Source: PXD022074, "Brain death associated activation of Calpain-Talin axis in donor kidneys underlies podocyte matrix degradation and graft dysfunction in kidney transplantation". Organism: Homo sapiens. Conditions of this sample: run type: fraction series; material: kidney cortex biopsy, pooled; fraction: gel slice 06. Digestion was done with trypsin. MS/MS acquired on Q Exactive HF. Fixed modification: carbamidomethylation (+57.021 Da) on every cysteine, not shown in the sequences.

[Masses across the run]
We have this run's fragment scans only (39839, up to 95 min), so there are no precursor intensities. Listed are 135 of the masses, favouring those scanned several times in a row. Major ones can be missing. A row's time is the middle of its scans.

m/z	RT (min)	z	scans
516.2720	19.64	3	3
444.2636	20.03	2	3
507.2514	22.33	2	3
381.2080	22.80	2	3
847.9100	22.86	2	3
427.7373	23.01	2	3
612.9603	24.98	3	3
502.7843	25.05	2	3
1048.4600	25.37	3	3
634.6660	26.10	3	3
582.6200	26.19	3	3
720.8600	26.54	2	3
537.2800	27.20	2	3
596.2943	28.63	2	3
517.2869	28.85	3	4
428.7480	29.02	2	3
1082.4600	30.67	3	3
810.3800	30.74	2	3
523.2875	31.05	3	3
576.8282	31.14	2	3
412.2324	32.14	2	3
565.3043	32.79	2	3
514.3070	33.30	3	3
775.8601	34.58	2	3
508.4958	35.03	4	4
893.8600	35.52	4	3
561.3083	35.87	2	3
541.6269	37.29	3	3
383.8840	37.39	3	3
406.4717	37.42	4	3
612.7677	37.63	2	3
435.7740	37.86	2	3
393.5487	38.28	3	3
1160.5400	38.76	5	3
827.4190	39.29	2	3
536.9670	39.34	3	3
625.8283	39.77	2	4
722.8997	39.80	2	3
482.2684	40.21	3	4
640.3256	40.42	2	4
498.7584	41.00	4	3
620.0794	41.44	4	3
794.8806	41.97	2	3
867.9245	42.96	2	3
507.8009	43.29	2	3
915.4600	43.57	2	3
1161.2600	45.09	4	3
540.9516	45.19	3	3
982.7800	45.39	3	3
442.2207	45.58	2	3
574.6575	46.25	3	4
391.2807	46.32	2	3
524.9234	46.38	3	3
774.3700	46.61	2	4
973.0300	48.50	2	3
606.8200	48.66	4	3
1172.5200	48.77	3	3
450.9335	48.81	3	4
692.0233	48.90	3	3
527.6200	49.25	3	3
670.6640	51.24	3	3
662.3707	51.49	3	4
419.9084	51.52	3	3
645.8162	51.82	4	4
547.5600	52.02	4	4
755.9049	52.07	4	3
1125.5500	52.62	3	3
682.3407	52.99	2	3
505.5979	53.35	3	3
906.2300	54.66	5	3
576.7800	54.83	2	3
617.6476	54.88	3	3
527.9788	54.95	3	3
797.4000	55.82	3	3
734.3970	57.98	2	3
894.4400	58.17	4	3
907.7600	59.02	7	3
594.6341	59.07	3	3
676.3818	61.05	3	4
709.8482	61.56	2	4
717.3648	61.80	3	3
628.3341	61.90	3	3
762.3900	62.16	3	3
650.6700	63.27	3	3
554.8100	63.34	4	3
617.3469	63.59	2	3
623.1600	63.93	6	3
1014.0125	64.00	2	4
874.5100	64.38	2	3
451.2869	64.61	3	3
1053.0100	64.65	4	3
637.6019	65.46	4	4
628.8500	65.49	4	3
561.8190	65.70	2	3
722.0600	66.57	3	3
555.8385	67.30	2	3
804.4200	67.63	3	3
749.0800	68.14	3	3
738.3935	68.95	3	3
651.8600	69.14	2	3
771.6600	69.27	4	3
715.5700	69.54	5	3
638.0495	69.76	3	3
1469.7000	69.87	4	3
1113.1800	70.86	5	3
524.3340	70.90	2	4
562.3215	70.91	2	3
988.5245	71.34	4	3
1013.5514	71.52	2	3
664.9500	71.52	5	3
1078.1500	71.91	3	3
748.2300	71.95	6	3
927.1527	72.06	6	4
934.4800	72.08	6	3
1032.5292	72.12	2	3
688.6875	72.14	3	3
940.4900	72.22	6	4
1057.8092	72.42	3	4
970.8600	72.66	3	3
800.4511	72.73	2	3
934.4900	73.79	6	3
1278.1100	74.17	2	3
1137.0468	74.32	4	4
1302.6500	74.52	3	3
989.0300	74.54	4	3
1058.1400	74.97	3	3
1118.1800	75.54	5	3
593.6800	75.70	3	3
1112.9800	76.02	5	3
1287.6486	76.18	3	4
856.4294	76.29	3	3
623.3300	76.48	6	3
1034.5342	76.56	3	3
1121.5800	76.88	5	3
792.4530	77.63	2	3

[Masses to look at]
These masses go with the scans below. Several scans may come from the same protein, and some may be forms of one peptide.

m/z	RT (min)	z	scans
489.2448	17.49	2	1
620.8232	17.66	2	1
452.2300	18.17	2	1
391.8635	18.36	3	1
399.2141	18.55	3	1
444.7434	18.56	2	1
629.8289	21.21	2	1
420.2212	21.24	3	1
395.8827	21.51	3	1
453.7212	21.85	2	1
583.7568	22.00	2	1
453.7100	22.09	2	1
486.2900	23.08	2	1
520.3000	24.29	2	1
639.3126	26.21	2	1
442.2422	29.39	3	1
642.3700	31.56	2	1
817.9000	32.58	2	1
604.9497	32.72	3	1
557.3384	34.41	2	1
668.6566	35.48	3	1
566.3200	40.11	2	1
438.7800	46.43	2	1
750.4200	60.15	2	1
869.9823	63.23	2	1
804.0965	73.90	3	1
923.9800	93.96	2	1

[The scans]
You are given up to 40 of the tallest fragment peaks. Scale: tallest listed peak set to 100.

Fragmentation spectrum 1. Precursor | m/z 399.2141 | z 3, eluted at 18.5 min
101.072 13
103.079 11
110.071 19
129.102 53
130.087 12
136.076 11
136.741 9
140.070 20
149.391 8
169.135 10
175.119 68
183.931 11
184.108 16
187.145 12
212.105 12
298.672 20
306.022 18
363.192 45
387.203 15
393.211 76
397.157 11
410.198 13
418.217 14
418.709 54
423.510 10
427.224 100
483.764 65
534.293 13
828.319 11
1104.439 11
Annotated peaks: 175.119 = y(1), 298.672 = y(4)(2+), 363.192 = y(5)(2+), 427.224 = y(6)(2+), 483.764 = y(7)(2+), 534.293 = y(8)(2+), 418.217 = y(6)-18(2+), 418.709 = y(6)-17(2+), 212.105 = b(2)-18, 101.072 = a(1), 393.211 = p-18(3+), 110.071 = imm. H
Assignment: QTLQEQHRR
Chance of being right: 99%
From: Pleckstrin homology domain-containing family A member 7 (PLEKHA7, Q6IQ23)

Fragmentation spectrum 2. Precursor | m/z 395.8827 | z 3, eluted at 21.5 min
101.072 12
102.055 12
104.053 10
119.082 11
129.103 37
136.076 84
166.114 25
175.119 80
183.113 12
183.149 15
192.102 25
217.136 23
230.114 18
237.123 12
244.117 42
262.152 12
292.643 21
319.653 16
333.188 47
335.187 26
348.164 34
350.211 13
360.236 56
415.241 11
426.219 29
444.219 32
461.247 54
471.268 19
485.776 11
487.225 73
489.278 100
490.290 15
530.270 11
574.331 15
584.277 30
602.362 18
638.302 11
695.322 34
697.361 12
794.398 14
Annotated peaks: 175.119 = y(1), 360.236 = y(3), 489.278 = y(4), 602.362 = y(5), 350.211 = y(6)(2+), 485.776 = y(8)(2+), 487.225 = b(4), 244.117 = b(4)(2+), 584.277 = b(5), 292.643 = b(5)(2+), 697.361 = b(6), 471.268 = y(4)-18, 101.072 = imm. Q, 102.055 = imm. E
Assignment: SQRDPLEGKR
Chance of being right: 99%
From: Pleckstrin homology domain-containing family A member 7 (PLEKHA7, Q6IQ23)

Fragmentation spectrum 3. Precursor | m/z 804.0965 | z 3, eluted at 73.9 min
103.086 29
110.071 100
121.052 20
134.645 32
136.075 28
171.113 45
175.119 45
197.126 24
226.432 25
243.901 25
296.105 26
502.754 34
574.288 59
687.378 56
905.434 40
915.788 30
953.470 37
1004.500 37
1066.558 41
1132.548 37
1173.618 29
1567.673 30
Annotated peaks: 175.119 = y(1), 574.288 = y(5), 687.378 = y(6), 953.470 = y(8), 1066.558 = y(9), 171.113 = b(1), 905.434 = b(8), 1004.500 = b(9), 502.754 = b(9)(2+), 1132.548 = b(10), 110.071 = imm. H
Assignment: [Acetyl]-KFDVNTSAVQVLIEHIGNLDR
Chance of being right: 35%
From: Clathrin heavy chain 1 (CLTC, Q00610), if the peptide is right

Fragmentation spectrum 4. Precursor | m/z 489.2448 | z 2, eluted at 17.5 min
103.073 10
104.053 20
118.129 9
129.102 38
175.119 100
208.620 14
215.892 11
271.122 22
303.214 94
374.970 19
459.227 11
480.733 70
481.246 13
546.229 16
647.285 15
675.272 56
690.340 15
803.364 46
Annotated peaks: 175.119 = y(1), 303.214 = y(2), 690.340 = y(5), 546.229 = b(4), 675.272 = b(5), 803.364 = b(6), 271.122 = b(2)-17, 480.733 = p-17(2+), 104.053 = imm. M
Assignment: MREEEKR
Chance of being right: 98%
From: Caldesmon (CALD1, Q05682)

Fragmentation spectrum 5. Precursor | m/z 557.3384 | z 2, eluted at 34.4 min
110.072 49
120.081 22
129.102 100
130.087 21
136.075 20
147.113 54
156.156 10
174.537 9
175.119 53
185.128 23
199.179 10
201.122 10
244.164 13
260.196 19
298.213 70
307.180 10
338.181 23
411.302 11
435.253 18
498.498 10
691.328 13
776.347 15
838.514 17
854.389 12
Annotated peaks: no assignments
Assignment: unknown

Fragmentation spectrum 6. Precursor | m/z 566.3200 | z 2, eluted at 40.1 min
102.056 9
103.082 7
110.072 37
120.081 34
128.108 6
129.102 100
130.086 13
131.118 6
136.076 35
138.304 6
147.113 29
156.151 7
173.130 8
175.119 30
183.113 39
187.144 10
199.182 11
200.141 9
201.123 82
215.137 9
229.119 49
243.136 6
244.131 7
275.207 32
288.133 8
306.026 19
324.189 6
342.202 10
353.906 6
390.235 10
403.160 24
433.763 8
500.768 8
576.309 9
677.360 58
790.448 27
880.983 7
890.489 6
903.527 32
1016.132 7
Annotated peaks: 147.113 = y(1), 275.207 = y(2), 390.235 = y(3), 576.309 = y(4), 677.360 = y(5), 790.448 = y(6), 903.527 = y(7), 229.119 = b(2), 342.202 = b(3), 129.102 = y(1)-18, 130.086 = y(1)-17, 324.189 = b(3)-18, 102.056 = a(1), 201.123 = a(2), 187.144 = int. IT-28, 215.137 = int. IT, 244.131 = int. DK, 288.133 = int. TW, 403.160 = int. TWD
Assignment: EVLITWDKK
Chance of being right: 90%
From: TBC1 domain family member 4 (TBC1D4, O60343)

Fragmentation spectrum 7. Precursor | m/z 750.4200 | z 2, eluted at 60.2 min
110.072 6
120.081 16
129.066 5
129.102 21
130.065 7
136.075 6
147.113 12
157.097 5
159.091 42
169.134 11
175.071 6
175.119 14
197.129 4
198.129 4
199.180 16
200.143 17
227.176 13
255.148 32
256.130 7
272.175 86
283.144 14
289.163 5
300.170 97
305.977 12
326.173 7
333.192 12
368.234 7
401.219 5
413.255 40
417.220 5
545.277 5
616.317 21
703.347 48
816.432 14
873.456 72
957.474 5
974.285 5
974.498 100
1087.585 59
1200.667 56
Annotated peaks: 175.119 = y(1), 289.163 = y(2), 417.220 = y(3), 545.277 = y(4), 616.317 = y(5), 703.347 = y(6), 816.432 = y(7), 873.456 = y(8), 974.498 = y(9), 1087.585 = y(10), 1200.667 = y(11), 300.170 = b(2), 413.255 = b(3), 957.474 = y(9)-17, 272.175 = a(2), 199.180 = int. LL-28, 227.176 = int. LL, 159.091 = imm. W
Assignment: WLLLTGISAQQNR
Chance of being right: 99%
From: Clathrin heavy chain 1 (CLTC, Q00610)

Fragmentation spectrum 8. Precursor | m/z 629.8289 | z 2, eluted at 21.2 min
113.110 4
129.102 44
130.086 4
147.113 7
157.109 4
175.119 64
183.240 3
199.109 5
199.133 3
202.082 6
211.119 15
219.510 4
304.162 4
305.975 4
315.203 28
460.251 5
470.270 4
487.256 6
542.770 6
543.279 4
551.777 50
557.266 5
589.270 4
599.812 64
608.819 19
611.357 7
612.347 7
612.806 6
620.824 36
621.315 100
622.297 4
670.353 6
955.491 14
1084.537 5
Annotated peaks: 175.119 = y(1), 304.162 = y(2), 470.270 = b(4), 670.353 = b(6), 955.491 = b(8), 1084.537 = b(9), 542.770 = b(9)(2+), 157.109 = y(1)-18, 211.119 = b(2)-17, 620.824 = p-18(2+), 621.315 = p-17(2+)
Assignment: ARLEAEERER
Chance of being right: 70%
Other contenders: ALREREEAER (15%)
The fragments do not clearly separate these candidates.
From: Caldesmon (CALD1, Q05682), if the peptide is right

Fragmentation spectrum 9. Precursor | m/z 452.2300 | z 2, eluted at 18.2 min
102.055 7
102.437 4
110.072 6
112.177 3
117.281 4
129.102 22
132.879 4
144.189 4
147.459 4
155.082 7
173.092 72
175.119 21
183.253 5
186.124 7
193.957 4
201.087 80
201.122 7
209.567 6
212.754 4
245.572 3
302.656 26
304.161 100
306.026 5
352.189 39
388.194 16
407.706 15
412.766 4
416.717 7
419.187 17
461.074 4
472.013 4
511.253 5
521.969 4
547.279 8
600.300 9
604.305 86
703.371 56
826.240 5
Annotated peaks: 175.119 = y(1), 304.161 = y(2), 419.187 = y(3), 547.279 = y(4), 604.305 = y(5), 302.656 = y(5)(2+), 703.371 = y(6), 352.189 = y(6)(2+), 416.717 = y(7)(2+), 201.087 = b(2), 600.300 = b(6), 407.706 = y(7)-18(2+), 173.092 = a(2), 186.124 = int. GK, 102.055 = imm. E
Assignment: AEVGKDER
Chance of being right: 99%
From: Band 4.1-like protein 2 (EPB41L2, O43491)

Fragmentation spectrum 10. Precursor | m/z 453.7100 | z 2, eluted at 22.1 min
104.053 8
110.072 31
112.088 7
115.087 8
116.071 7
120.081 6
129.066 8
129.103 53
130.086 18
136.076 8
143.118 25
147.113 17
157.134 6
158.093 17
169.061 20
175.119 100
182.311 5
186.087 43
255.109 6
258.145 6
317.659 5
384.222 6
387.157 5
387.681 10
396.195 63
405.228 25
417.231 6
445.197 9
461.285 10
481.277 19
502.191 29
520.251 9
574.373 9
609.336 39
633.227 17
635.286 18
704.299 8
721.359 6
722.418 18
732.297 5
Annotated peaks: 175.119 = y(1), 405.228 = y(3), 520.251 = y(4), 635.286 = y(5), 396.195 = y(6)(2+), 387.157 = b(3), 502.191 = b(4), 633.227 = b(5), 732.297 = b(6), 158.093 = y(1)-17, 387.681 = y(6)-17(2+), 255.109 = b(2)-17, 704.299 = a(6), 445.197 = p-17(2+), 104.053 = imm. M, 112.088 = imm. R-17
Assignment: DRDDMVR
Chance of being right: 99%
From: Plasma membrane calcium-transporting ATPase 4 (ATP2B4, P23634) (or a close relative)

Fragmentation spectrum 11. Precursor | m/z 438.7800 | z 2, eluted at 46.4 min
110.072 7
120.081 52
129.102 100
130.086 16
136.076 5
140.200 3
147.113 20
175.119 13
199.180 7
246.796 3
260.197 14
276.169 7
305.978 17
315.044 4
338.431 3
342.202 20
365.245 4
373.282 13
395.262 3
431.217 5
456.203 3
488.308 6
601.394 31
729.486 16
Annotated peaks: 147.113 = y(1), 260.197 = y(2), 373.282 = y(3), 488.308 = y(4), 601.394 = y(5), 729.486 = y(6), 365.245 = y(6)(2+), 276.169 = b(2), 129.102 = y(1)-18, 130.086 = y(1)-17, 342.202 = int. LDI, 120.081 = imm. F
Assignment: FKLDILK
Chance of being right: 99%
From: TBC1 domain family member 4 (TBC1D4, O60343)

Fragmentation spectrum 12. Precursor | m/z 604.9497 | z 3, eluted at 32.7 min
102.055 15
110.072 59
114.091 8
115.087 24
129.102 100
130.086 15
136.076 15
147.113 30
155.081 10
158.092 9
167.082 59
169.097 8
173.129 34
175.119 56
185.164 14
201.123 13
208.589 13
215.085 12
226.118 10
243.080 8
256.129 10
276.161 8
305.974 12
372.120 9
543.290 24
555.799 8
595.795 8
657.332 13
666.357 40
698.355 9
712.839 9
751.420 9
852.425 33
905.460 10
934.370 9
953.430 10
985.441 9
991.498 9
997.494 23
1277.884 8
Annotated peaks: 147.113 = y(1), 657.332 = y(10)(2+), 243.080 = b(2), 372.120 = b(3), 934.370 = b(7), 129.102 = y(1)-18, 130.086 = y(1)-17, 215.085 = a(2), 102.055 = imm. E, 110.072 = imm. H, 136.076 = imm. Y
Assignment: [Gln->pyro-Glu]-QMEQYRDQPQHLEK
Chance of being right: 90%
From: Pleckstrin homology domain-containing family A member 7 (PLEKHA7, Q6IQ23)

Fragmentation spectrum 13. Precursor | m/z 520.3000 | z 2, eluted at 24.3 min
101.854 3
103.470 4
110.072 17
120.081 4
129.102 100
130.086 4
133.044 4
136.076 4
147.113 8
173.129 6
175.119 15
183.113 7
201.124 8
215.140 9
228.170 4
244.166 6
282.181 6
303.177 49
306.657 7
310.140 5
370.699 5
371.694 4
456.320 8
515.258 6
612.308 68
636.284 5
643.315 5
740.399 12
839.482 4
Annotated peaks: 175.119 = y(1), 303.177 = y(2), 515.258 = y(4), 612.308 = y(5), 306.657 = y(5)(2+), 740.399 = y(6), 370.699 = y(6)(2+), 839.482 = y(7), 201.124 = b(2), 183.113 = b(2)-18, 282.181 = b(3)-18, 173.129 = a(2), 228.170 = int. VK, 310.140 = int. PPD
Assignment: VTVKPPDQR
Chance of being right: 99%
From: Pleckstrin homology domain-containing family A member 7 (PLEKHA7, Q6IQ23)

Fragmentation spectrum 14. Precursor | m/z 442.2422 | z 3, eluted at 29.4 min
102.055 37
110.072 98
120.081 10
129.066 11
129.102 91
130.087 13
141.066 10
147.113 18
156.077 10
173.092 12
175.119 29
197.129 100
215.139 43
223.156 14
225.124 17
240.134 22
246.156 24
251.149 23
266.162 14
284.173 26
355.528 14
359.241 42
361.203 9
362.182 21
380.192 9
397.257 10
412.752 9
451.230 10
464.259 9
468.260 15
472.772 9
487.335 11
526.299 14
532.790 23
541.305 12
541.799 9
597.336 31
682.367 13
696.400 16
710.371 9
Annotated peaks: 147.113 = y(1), 284.173 = y(2), 397.257 = y(3), 526.299 = y(4), 597.336 = y(5), 696.400 = y(6), 412.752 = y(7)(2+), 541.799 = y(9)(2+), 129.102 = y(1)-18, 130.087 = y(1)-17, 266.162 = y(2)-18, 468.260 = y(8)-18(2+), 532.790 = y(9)-18(2+), 225.124 = b(2)-18, 710.371 = b(6)-18, 102.055 = a(1), 215.139 = a(2), 223.156 = int. LH-28, 251.149 = int. LH, 362.182 = int. ELH-18, 380.192 = int. ELH, 451.230 = int. AELH, 110.072 = imm. H
Assignment: ELEEKVAELHK
Chance of being right: 99%
From: Band 4.1-like protein 2 (EPB41L2, O43491)

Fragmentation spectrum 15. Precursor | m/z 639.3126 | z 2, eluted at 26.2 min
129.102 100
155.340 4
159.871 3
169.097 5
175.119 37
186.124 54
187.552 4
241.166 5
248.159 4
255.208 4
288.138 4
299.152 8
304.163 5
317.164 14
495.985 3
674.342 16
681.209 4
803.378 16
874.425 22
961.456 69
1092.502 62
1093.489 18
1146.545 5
Annotated peaks: 175.119 = y(1), 304.163 = y(2), 674.342 = y(5), 803.378 = y(6), 874.425 = y(7), 961.456 = y(8), 1092.502 = y(9), 186.124 = b(2), 317.164 = b(3), 169.097 = b(2)-17, 299.152 = b(3)-18
Assignment: GKMSAEEQLER
Chance of being right: 99%
From: Pleckstrin homology domain-containing family A member 7 (PLEKHA7, Q6IQ23)

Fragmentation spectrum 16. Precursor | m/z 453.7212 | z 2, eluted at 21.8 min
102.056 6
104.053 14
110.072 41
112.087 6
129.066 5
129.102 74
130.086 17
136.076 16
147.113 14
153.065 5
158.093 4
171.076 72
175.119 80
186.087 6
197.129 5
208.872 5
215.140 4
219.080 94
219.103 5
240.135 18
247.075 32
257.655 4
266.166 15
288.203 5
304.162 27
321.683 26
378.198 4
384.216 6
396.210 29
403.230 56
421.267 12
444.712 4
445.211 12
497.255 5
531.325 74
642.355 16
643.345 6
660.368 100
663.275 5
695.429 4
Annotated peaks: 175.119 = y(1), 304.162 = y(2), 403.230 = y(3), 531.325 = y(4), 266.166 = y(4)(2+), 660.368 = y(5), 396.210 = y(6)(2+), 247.075 = b(2), 158.093 = y(1)-17, 257.655 = y(4)-17(2+), 642.355 = y(5)-18, 643.345 = y(5)-17, 321.683 = y(5)-18(2+), 219.080 = a(2), 444.712 = p-18(2+), 445.211 = p-17(2+), 102.056 = imm. E, 104.053 = imm. M, 112.087 = imm. R-17
Assignment: DMEKVER
Chance of being right: 99%
From: Pleckstrin homology domain-containing family A member 7 (PLEKHA7, Q6IQ23)

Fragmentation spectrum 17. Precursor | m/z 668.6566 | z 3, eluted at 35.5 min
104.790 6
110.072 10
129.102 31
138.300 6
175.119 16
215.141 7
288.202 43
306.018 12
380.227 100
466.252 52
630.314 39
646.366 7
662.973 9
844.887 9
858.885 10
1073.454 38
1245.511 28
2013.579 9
Annotated peaks: 175.119 = y(1), 288.202 = y(2), 380.227 = y(6)(2+), 466.252 = y(8)(2+), 630.314 = y(16)(3+), 1073.454 = b(9), 1245.511 = b(11), 858.885 = b(15)(2+), 662.973 = p-17(3+)
Assignment: DRELGQCVN[Deamidated]GDSRVELR
Chance of being right: 90%
From: Pleckstrin homology domain-containing family A member 7 (PLEKHA7, Q6IQ23)

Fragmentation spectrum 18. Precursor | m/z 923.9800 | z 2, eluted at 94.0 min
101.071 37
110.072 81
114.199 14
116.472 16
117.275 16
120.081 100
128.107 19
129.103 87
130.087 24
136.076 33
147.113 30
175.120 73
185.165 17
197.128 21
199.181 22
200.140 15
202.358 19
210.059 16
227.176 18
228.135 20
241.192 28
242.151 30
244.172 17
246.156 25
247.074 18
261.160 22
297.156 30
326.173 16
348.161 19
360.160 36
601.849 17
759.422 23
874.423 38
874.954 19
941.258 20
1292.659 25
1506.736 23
Annotated peaks: no assignments
Assignment: not identified

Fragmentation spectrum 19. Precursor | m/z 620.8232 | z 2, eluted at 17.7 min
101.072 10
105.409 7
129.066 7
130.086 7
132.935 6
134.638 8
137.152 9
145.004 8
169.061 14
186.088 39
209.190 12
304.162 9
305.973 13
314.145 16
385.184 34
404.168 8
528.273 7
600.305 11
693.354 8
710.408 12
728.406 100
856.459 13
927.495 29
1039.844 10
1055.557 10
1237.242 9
Annotated peaks: 728.406 = y(6), 856.459 = y(7), 927.495 = y(8), 1055.557 = y(9), 186.088 = b(2), 314.145 = b(3), 385.184 = b(4), 130.086 = y(1)-17, 169.061 = b(2)-17, 101.072 = imm. Q
Assignment: GQQAQPQRAEK
Chance of being right: 90%
From: Pleckstrin homology domain-containing family A member 7 (PLEKHA7, Q6IQ23)

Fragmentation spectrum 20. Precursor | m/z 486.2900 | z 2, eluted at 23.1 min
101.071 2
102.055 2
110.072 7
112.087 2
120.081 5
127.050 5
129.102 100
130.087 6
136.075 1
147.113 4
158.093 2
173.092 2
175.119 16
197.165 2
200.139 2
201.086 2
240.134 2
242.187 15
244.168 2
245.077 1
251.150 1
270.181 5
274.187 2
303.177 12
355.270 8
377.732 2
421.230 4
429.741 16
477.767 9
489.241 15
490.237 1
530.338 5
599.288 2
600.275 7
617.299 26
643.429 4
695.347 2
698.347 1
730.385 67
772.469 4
Annotated peaks: 175.119 = y(1), 303.177 = y(2), 489.241 = y(4), 617.299 = y(5), 730.385 = y(6), 429.741 = y(7)(2+), 242.187 = b(2), 355.270 = b(3), 158.093 = y(1)-17, 599.288 = y(5)-18, 600.275 = y(5)-17, 421.230 = y(7)-17(2+), 477.767 = p-17(2+), 101.071 = imm. Q, 102.055 = imm. E, 112.087 = imm. R-17
Assignment: LKIQGEQR
Chance of being right: 90%
From: TBC1 domain family member 4 (TBC1D4, O60343)

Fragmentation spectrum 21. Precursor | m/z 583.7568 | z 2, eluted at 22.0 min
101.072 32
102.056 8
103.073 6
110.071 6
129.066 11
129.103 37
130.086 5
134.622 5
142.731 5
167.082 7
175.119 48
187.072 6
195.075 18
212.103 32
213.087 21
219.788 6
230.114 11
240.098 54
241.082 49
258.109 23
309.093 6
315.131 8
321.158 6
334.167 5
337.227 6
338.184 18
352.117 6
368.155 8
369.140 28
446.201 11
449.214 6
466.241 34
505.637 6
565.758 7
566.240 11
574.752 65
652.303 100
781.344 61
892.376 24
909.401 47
Annotated peaks: 175.119 = y(1), 338.184 = y(2), 466.241 = y(3), 652.303 = y(5), 781.344 = y(6), 909.401 = y(7), 258.109 = b(2), 321.158 = y(2)-17, 449.214 = y(3)-17, 892.376 = y(7)-17, 446.201 = y(7)-18(2+), 240.098 = b(2)-18, 241.082 = b(2)-17, 368.155 = b(3)-18, 369.140 = b(3)-17, 101.072 = a(1), 230.114 = a(2), 574.752 = p-18(2+), 187.072 = int. EG, 315.131 = int. QEG, 102.056 = imm. E
Assignment: QEQEGEQYR
Chance of being right: 99%
From: Pleckstrin homology domain-containing family A member 7 (PLEKHA7, Q6IQ23)

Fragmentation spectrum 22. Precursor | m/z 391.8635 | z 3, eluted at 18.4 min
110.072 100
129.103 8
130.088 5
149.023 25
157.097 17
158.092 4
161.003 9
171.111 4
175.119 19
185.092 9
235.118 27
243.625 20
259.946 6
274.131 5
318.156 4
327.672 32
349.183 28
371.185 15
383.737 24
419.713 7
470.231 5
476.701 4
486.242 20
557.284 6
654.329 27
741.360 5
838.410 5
Annotated peaks: 175.119 = y(1), 349.183 = y(3), 486.242 = y(4), 243.625 = y(4)(2+), 557.284 = y(5), 654.329 = y(6), 327.672 = y(6)(2+), 741.360 = y(7), 371.185 = y(7)(2+), 838.410 = y(8), 419.713 = y(8)(2+), 158.092 = y(1)-17, 318.156 = b(3)-18, 171.111 = a(2), 157.097 = int. PS-28, 185.092 = int. PS, 235.118 = int. PH, 110.072 = imm. H
Assignment: TPHPSPAHSSR
Chance of being right: 99%
From: Rho family-interacting cell polarization regulator 1 (RIPOR1, Q6ZS17)

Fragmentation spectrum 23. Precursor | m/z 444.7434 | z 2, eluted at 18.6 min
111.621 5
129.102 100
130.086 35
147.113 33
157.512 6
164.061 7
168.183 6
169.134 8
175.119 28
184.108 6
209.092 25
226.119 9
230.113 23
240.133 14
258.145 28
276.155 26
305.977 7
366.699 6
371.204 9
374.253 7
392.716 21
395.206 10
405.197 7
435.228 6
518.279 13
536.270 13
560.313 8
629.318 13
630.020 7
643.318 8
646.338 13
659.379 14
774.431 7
Annotated peaks: 147.113 = y(1), 276.155 = y(2), 405.197 = y(3), 518.279 = y(4), 646.338 = y(5), 774.431 = y(6), 371.204 = b(3), 129.102 = y(1)-18, 130.086 = y(1)-17, 258.145 = y(2)-18, 629.318 = y(5)-17, 226.119 = b(2)-17
Assignment: NKQLEEK
Chance of being right: 99%
From: Caldesmon (CALD1, Q05682)

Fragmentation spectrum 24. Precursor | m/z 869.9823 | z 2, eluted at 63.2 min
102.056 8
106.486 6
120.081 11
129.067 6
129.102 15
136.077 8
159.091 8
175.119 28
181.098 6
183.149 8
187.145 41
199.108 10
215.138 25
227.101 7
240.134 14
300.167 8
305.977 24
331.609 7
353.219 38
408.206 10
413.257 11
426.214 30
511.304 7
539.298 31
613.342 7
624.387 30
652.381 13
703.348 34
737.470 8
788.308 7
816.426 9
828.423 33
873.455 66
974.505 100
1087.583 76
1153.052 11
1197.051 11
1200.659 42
Against scan 7, this peptide measures about 239.12 Da heavier. The peaks in common include scan 7's y(1), y(6), y(7), y(8), y(9), y(10) and y(11). Shifted by that mass: that scan's b(2) to 539.298 (b(4) here), b(3) to 652.381 (b(5) here).
Annotated peaks: 175.119 = y(1), 703.348 = y(6), 816.426 = y(7), 873.455 = y(8), 974.505 = y(9), 1087.583 = y(10), 1200.659 = y(11), 240.134 = b(2), 426.214 = b(3), 539.298 = b(4), 652.381 = b(5), 408.206 = b(3)-18, 511.304 = a(4), 624.387 = a(5), 187.145 = int. LT-28, 215.138 = int. LT, 413.257 = int. WLL, 159.091 = imm. W
Assignment: [Gln->pyro-Glu]-QKWLLLTGISAQQNR
Chance of being right: 99%
From: Clathrin heavy chain 1 (CLTC, Q00610)

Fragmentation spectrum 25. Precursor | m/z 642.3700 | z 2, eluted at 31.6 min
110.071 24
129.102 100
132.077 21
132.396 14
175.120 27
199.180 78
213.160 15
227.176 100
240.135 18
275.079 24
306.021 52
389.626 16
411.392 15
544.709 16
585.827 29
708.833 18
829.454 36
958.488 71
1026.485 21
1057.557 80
Annotated peaks: 175.120 = y(1), 829.454 = y(7), 958.488 = y(8), 1057.557 = y(9), 585.827 = y(10)(2+), 227.176 = b(2), 199.180 = a(2), 213.160 = int. LV
Assignment: ILVESVKNPER
Chance of being right: 99%
From: Pleckstrin homology domain-containing family A member 7 (PLEKHA7, Q6IQ23)

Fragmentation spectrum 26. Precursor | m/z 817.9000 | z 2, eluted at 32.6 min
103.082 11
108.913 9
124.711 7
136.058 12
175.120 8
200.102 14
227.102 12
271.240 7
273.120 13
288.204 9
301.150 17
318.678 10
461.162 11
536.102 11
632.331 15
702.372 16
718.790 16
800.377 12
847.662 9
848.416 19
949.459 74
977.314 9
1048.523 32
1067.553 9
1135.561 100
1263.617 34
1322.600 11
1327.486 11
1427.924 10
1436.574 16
Annotated peaks: 632.331 = y(5), 848.416 = y(7), 949.459 = y(8), 1048.523 = y(9), 1135.561 = y(10), 1263.617 = y(11), 301.150 = b(3), 200.102 = int. AQ, 273.120 = int. SNA
Assignment: VSNAQSVTSERETNI
Chance of being right: 99%
From: Monocarboxylate transporter 2 (SLC16A7, O60669)

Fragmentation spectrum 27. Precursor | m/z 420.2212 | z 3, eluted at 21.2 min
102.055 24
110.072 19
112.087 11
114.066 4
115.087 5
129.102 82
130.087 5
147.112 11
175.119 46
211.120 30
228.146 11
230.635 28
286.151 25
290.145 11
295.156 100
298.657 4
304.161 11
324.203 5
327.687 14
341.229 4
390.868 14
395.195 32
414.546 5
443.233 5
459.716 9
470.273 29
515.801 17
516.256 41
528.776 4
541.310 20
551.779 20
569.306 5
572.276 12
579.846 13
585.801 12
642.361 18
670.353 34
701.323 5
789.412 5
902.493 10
Annotated peaks: 175.119 = y(1), 304.161 = y(2), 230.635 = y(3)(2+), 295.156 = y(4)(2+), 395.195 = y(6)(2+), 459.716 = y(7)(2+), 516.256 = y(8)(2+), 228.146 = b(2), 341.229 = b(3), 470.273 = b(4), 541.310 = b(5), 670.353 = b(6), 286.151 = y(2)-18, 443.233 = y(3)-17, 572.276 = y(4)-17, 701.323 = y(5)-17, 585.801 = y(9)-17(2+), 211.120 = b(2)-17, 324.203 = b(3)-17, 642.361 = a(6), 414.546 = p-17(3+), 102.055 = imm. E, 112.087 = imm. R-17
Assignment: ARLEAEERER
Chance of being right: 99%
From: Caldesmon (CALD1, Q05682)

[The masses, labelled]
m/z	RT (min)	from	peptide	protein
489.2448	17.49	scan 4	MREEEKR	CALD1
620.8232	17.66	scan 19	GQQAQPQRAEK	PLEKHA7
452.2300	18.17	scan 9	AEVGKDER	EPB41L2
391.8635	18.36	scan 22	TPHPSPAHSSR	RIPOR1
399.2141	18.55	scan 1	QTLQEQHRR	PLEKHA7
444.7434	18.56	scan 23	NKQLEEK	CALD1
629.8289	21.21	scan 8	ARLEAEERER (uncertain)	CALD1, if the peptide is right
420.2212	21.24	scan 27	ARLEAEERER	CALD1
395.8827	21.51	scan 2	SQRDPLEGKR	PLEKHA7
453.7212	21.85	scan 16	DMEKVER	PLEKHA7
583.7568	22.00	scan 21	QEQEGEQYR	PLEKHA7
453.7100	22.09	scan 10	DRDDMVR	ATP2B4 (or a close relative)
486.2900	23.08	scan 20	LKIQGEQR	TBC1D4
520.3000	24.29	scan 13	VTVKPPDQR	PLEKHA7
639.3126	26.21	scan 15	GKMSAEEQLER	PLEKHA7
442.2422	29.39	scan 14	ELEEKVAELHK	EPB41L2
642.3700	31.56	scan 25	ILVESVKNPER	PLEKHA7
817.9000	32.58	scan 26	VSNAQSVTSERETNI	SLC16A7
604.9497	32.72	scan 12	[Gln->pyro-Glu]-QMEQYRDQPQHLEK	PLEKHA7
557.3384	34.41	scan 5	unknown	-
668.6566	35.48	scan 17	DRELGQCVN[Deamidated]GDSRVELR	PLEKHA7
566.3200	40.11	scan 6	EVLITWDKK	TBC1D4
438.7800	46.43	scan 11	FKLDILK	TBC1D4
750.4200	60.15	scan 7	WLLLTGISAQQNR	CLTC
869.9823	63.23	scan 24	[Gln->pyro-Glu]-QKWLLLTGISAQQNR	CLTC
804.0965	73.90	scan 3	[Acetyl]-KFDVNTSAVQVLIEHIGNLDR (only a guess)	CLTC, if the peptide is right
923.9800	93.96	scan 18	unknown	-

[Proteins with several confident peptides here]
- Scans 1, 2, 12, 13, 15, 16, 17, 19, 21 and 25: 10 peptides of Pleckstrin homology domain-containing family A member 7 (PLEKHA7, Q6IQ23). These scans cover residues 292-298, 338-356, 383-393, 594-602, 732-745, 790-798, 831-841, 966-982 and 1069-1079 of its 1121 residues.
- Scans 4, 23 and 27: 3 peptides of Caldesmon (CALD1, Q05682). These scans cover residues 270-279, 317-323 and 389-395 of its 793 residues. Scan 8 may belong here too.
- Scans 6, 11 and 20: 3 peptides of TBC1 domain family member 4 (TBC1D4, O60343). These scans cover residues 237-244, 554-560 and 888-896 of its 1298 residues.
- Scans 7 and 24: 2 peptides of Clathrin heavy chain 1 (CLTC, Q00610). These scans cover residues 162-176 of its 1675 residues. Scan 3 may belong here too.
- Scans 9 and 14: 2 peptides of Band 4.1-like protein 2 (EPB41L2, O43491). These scans cover residues 370-380 and 696-703 of its 1005 residues.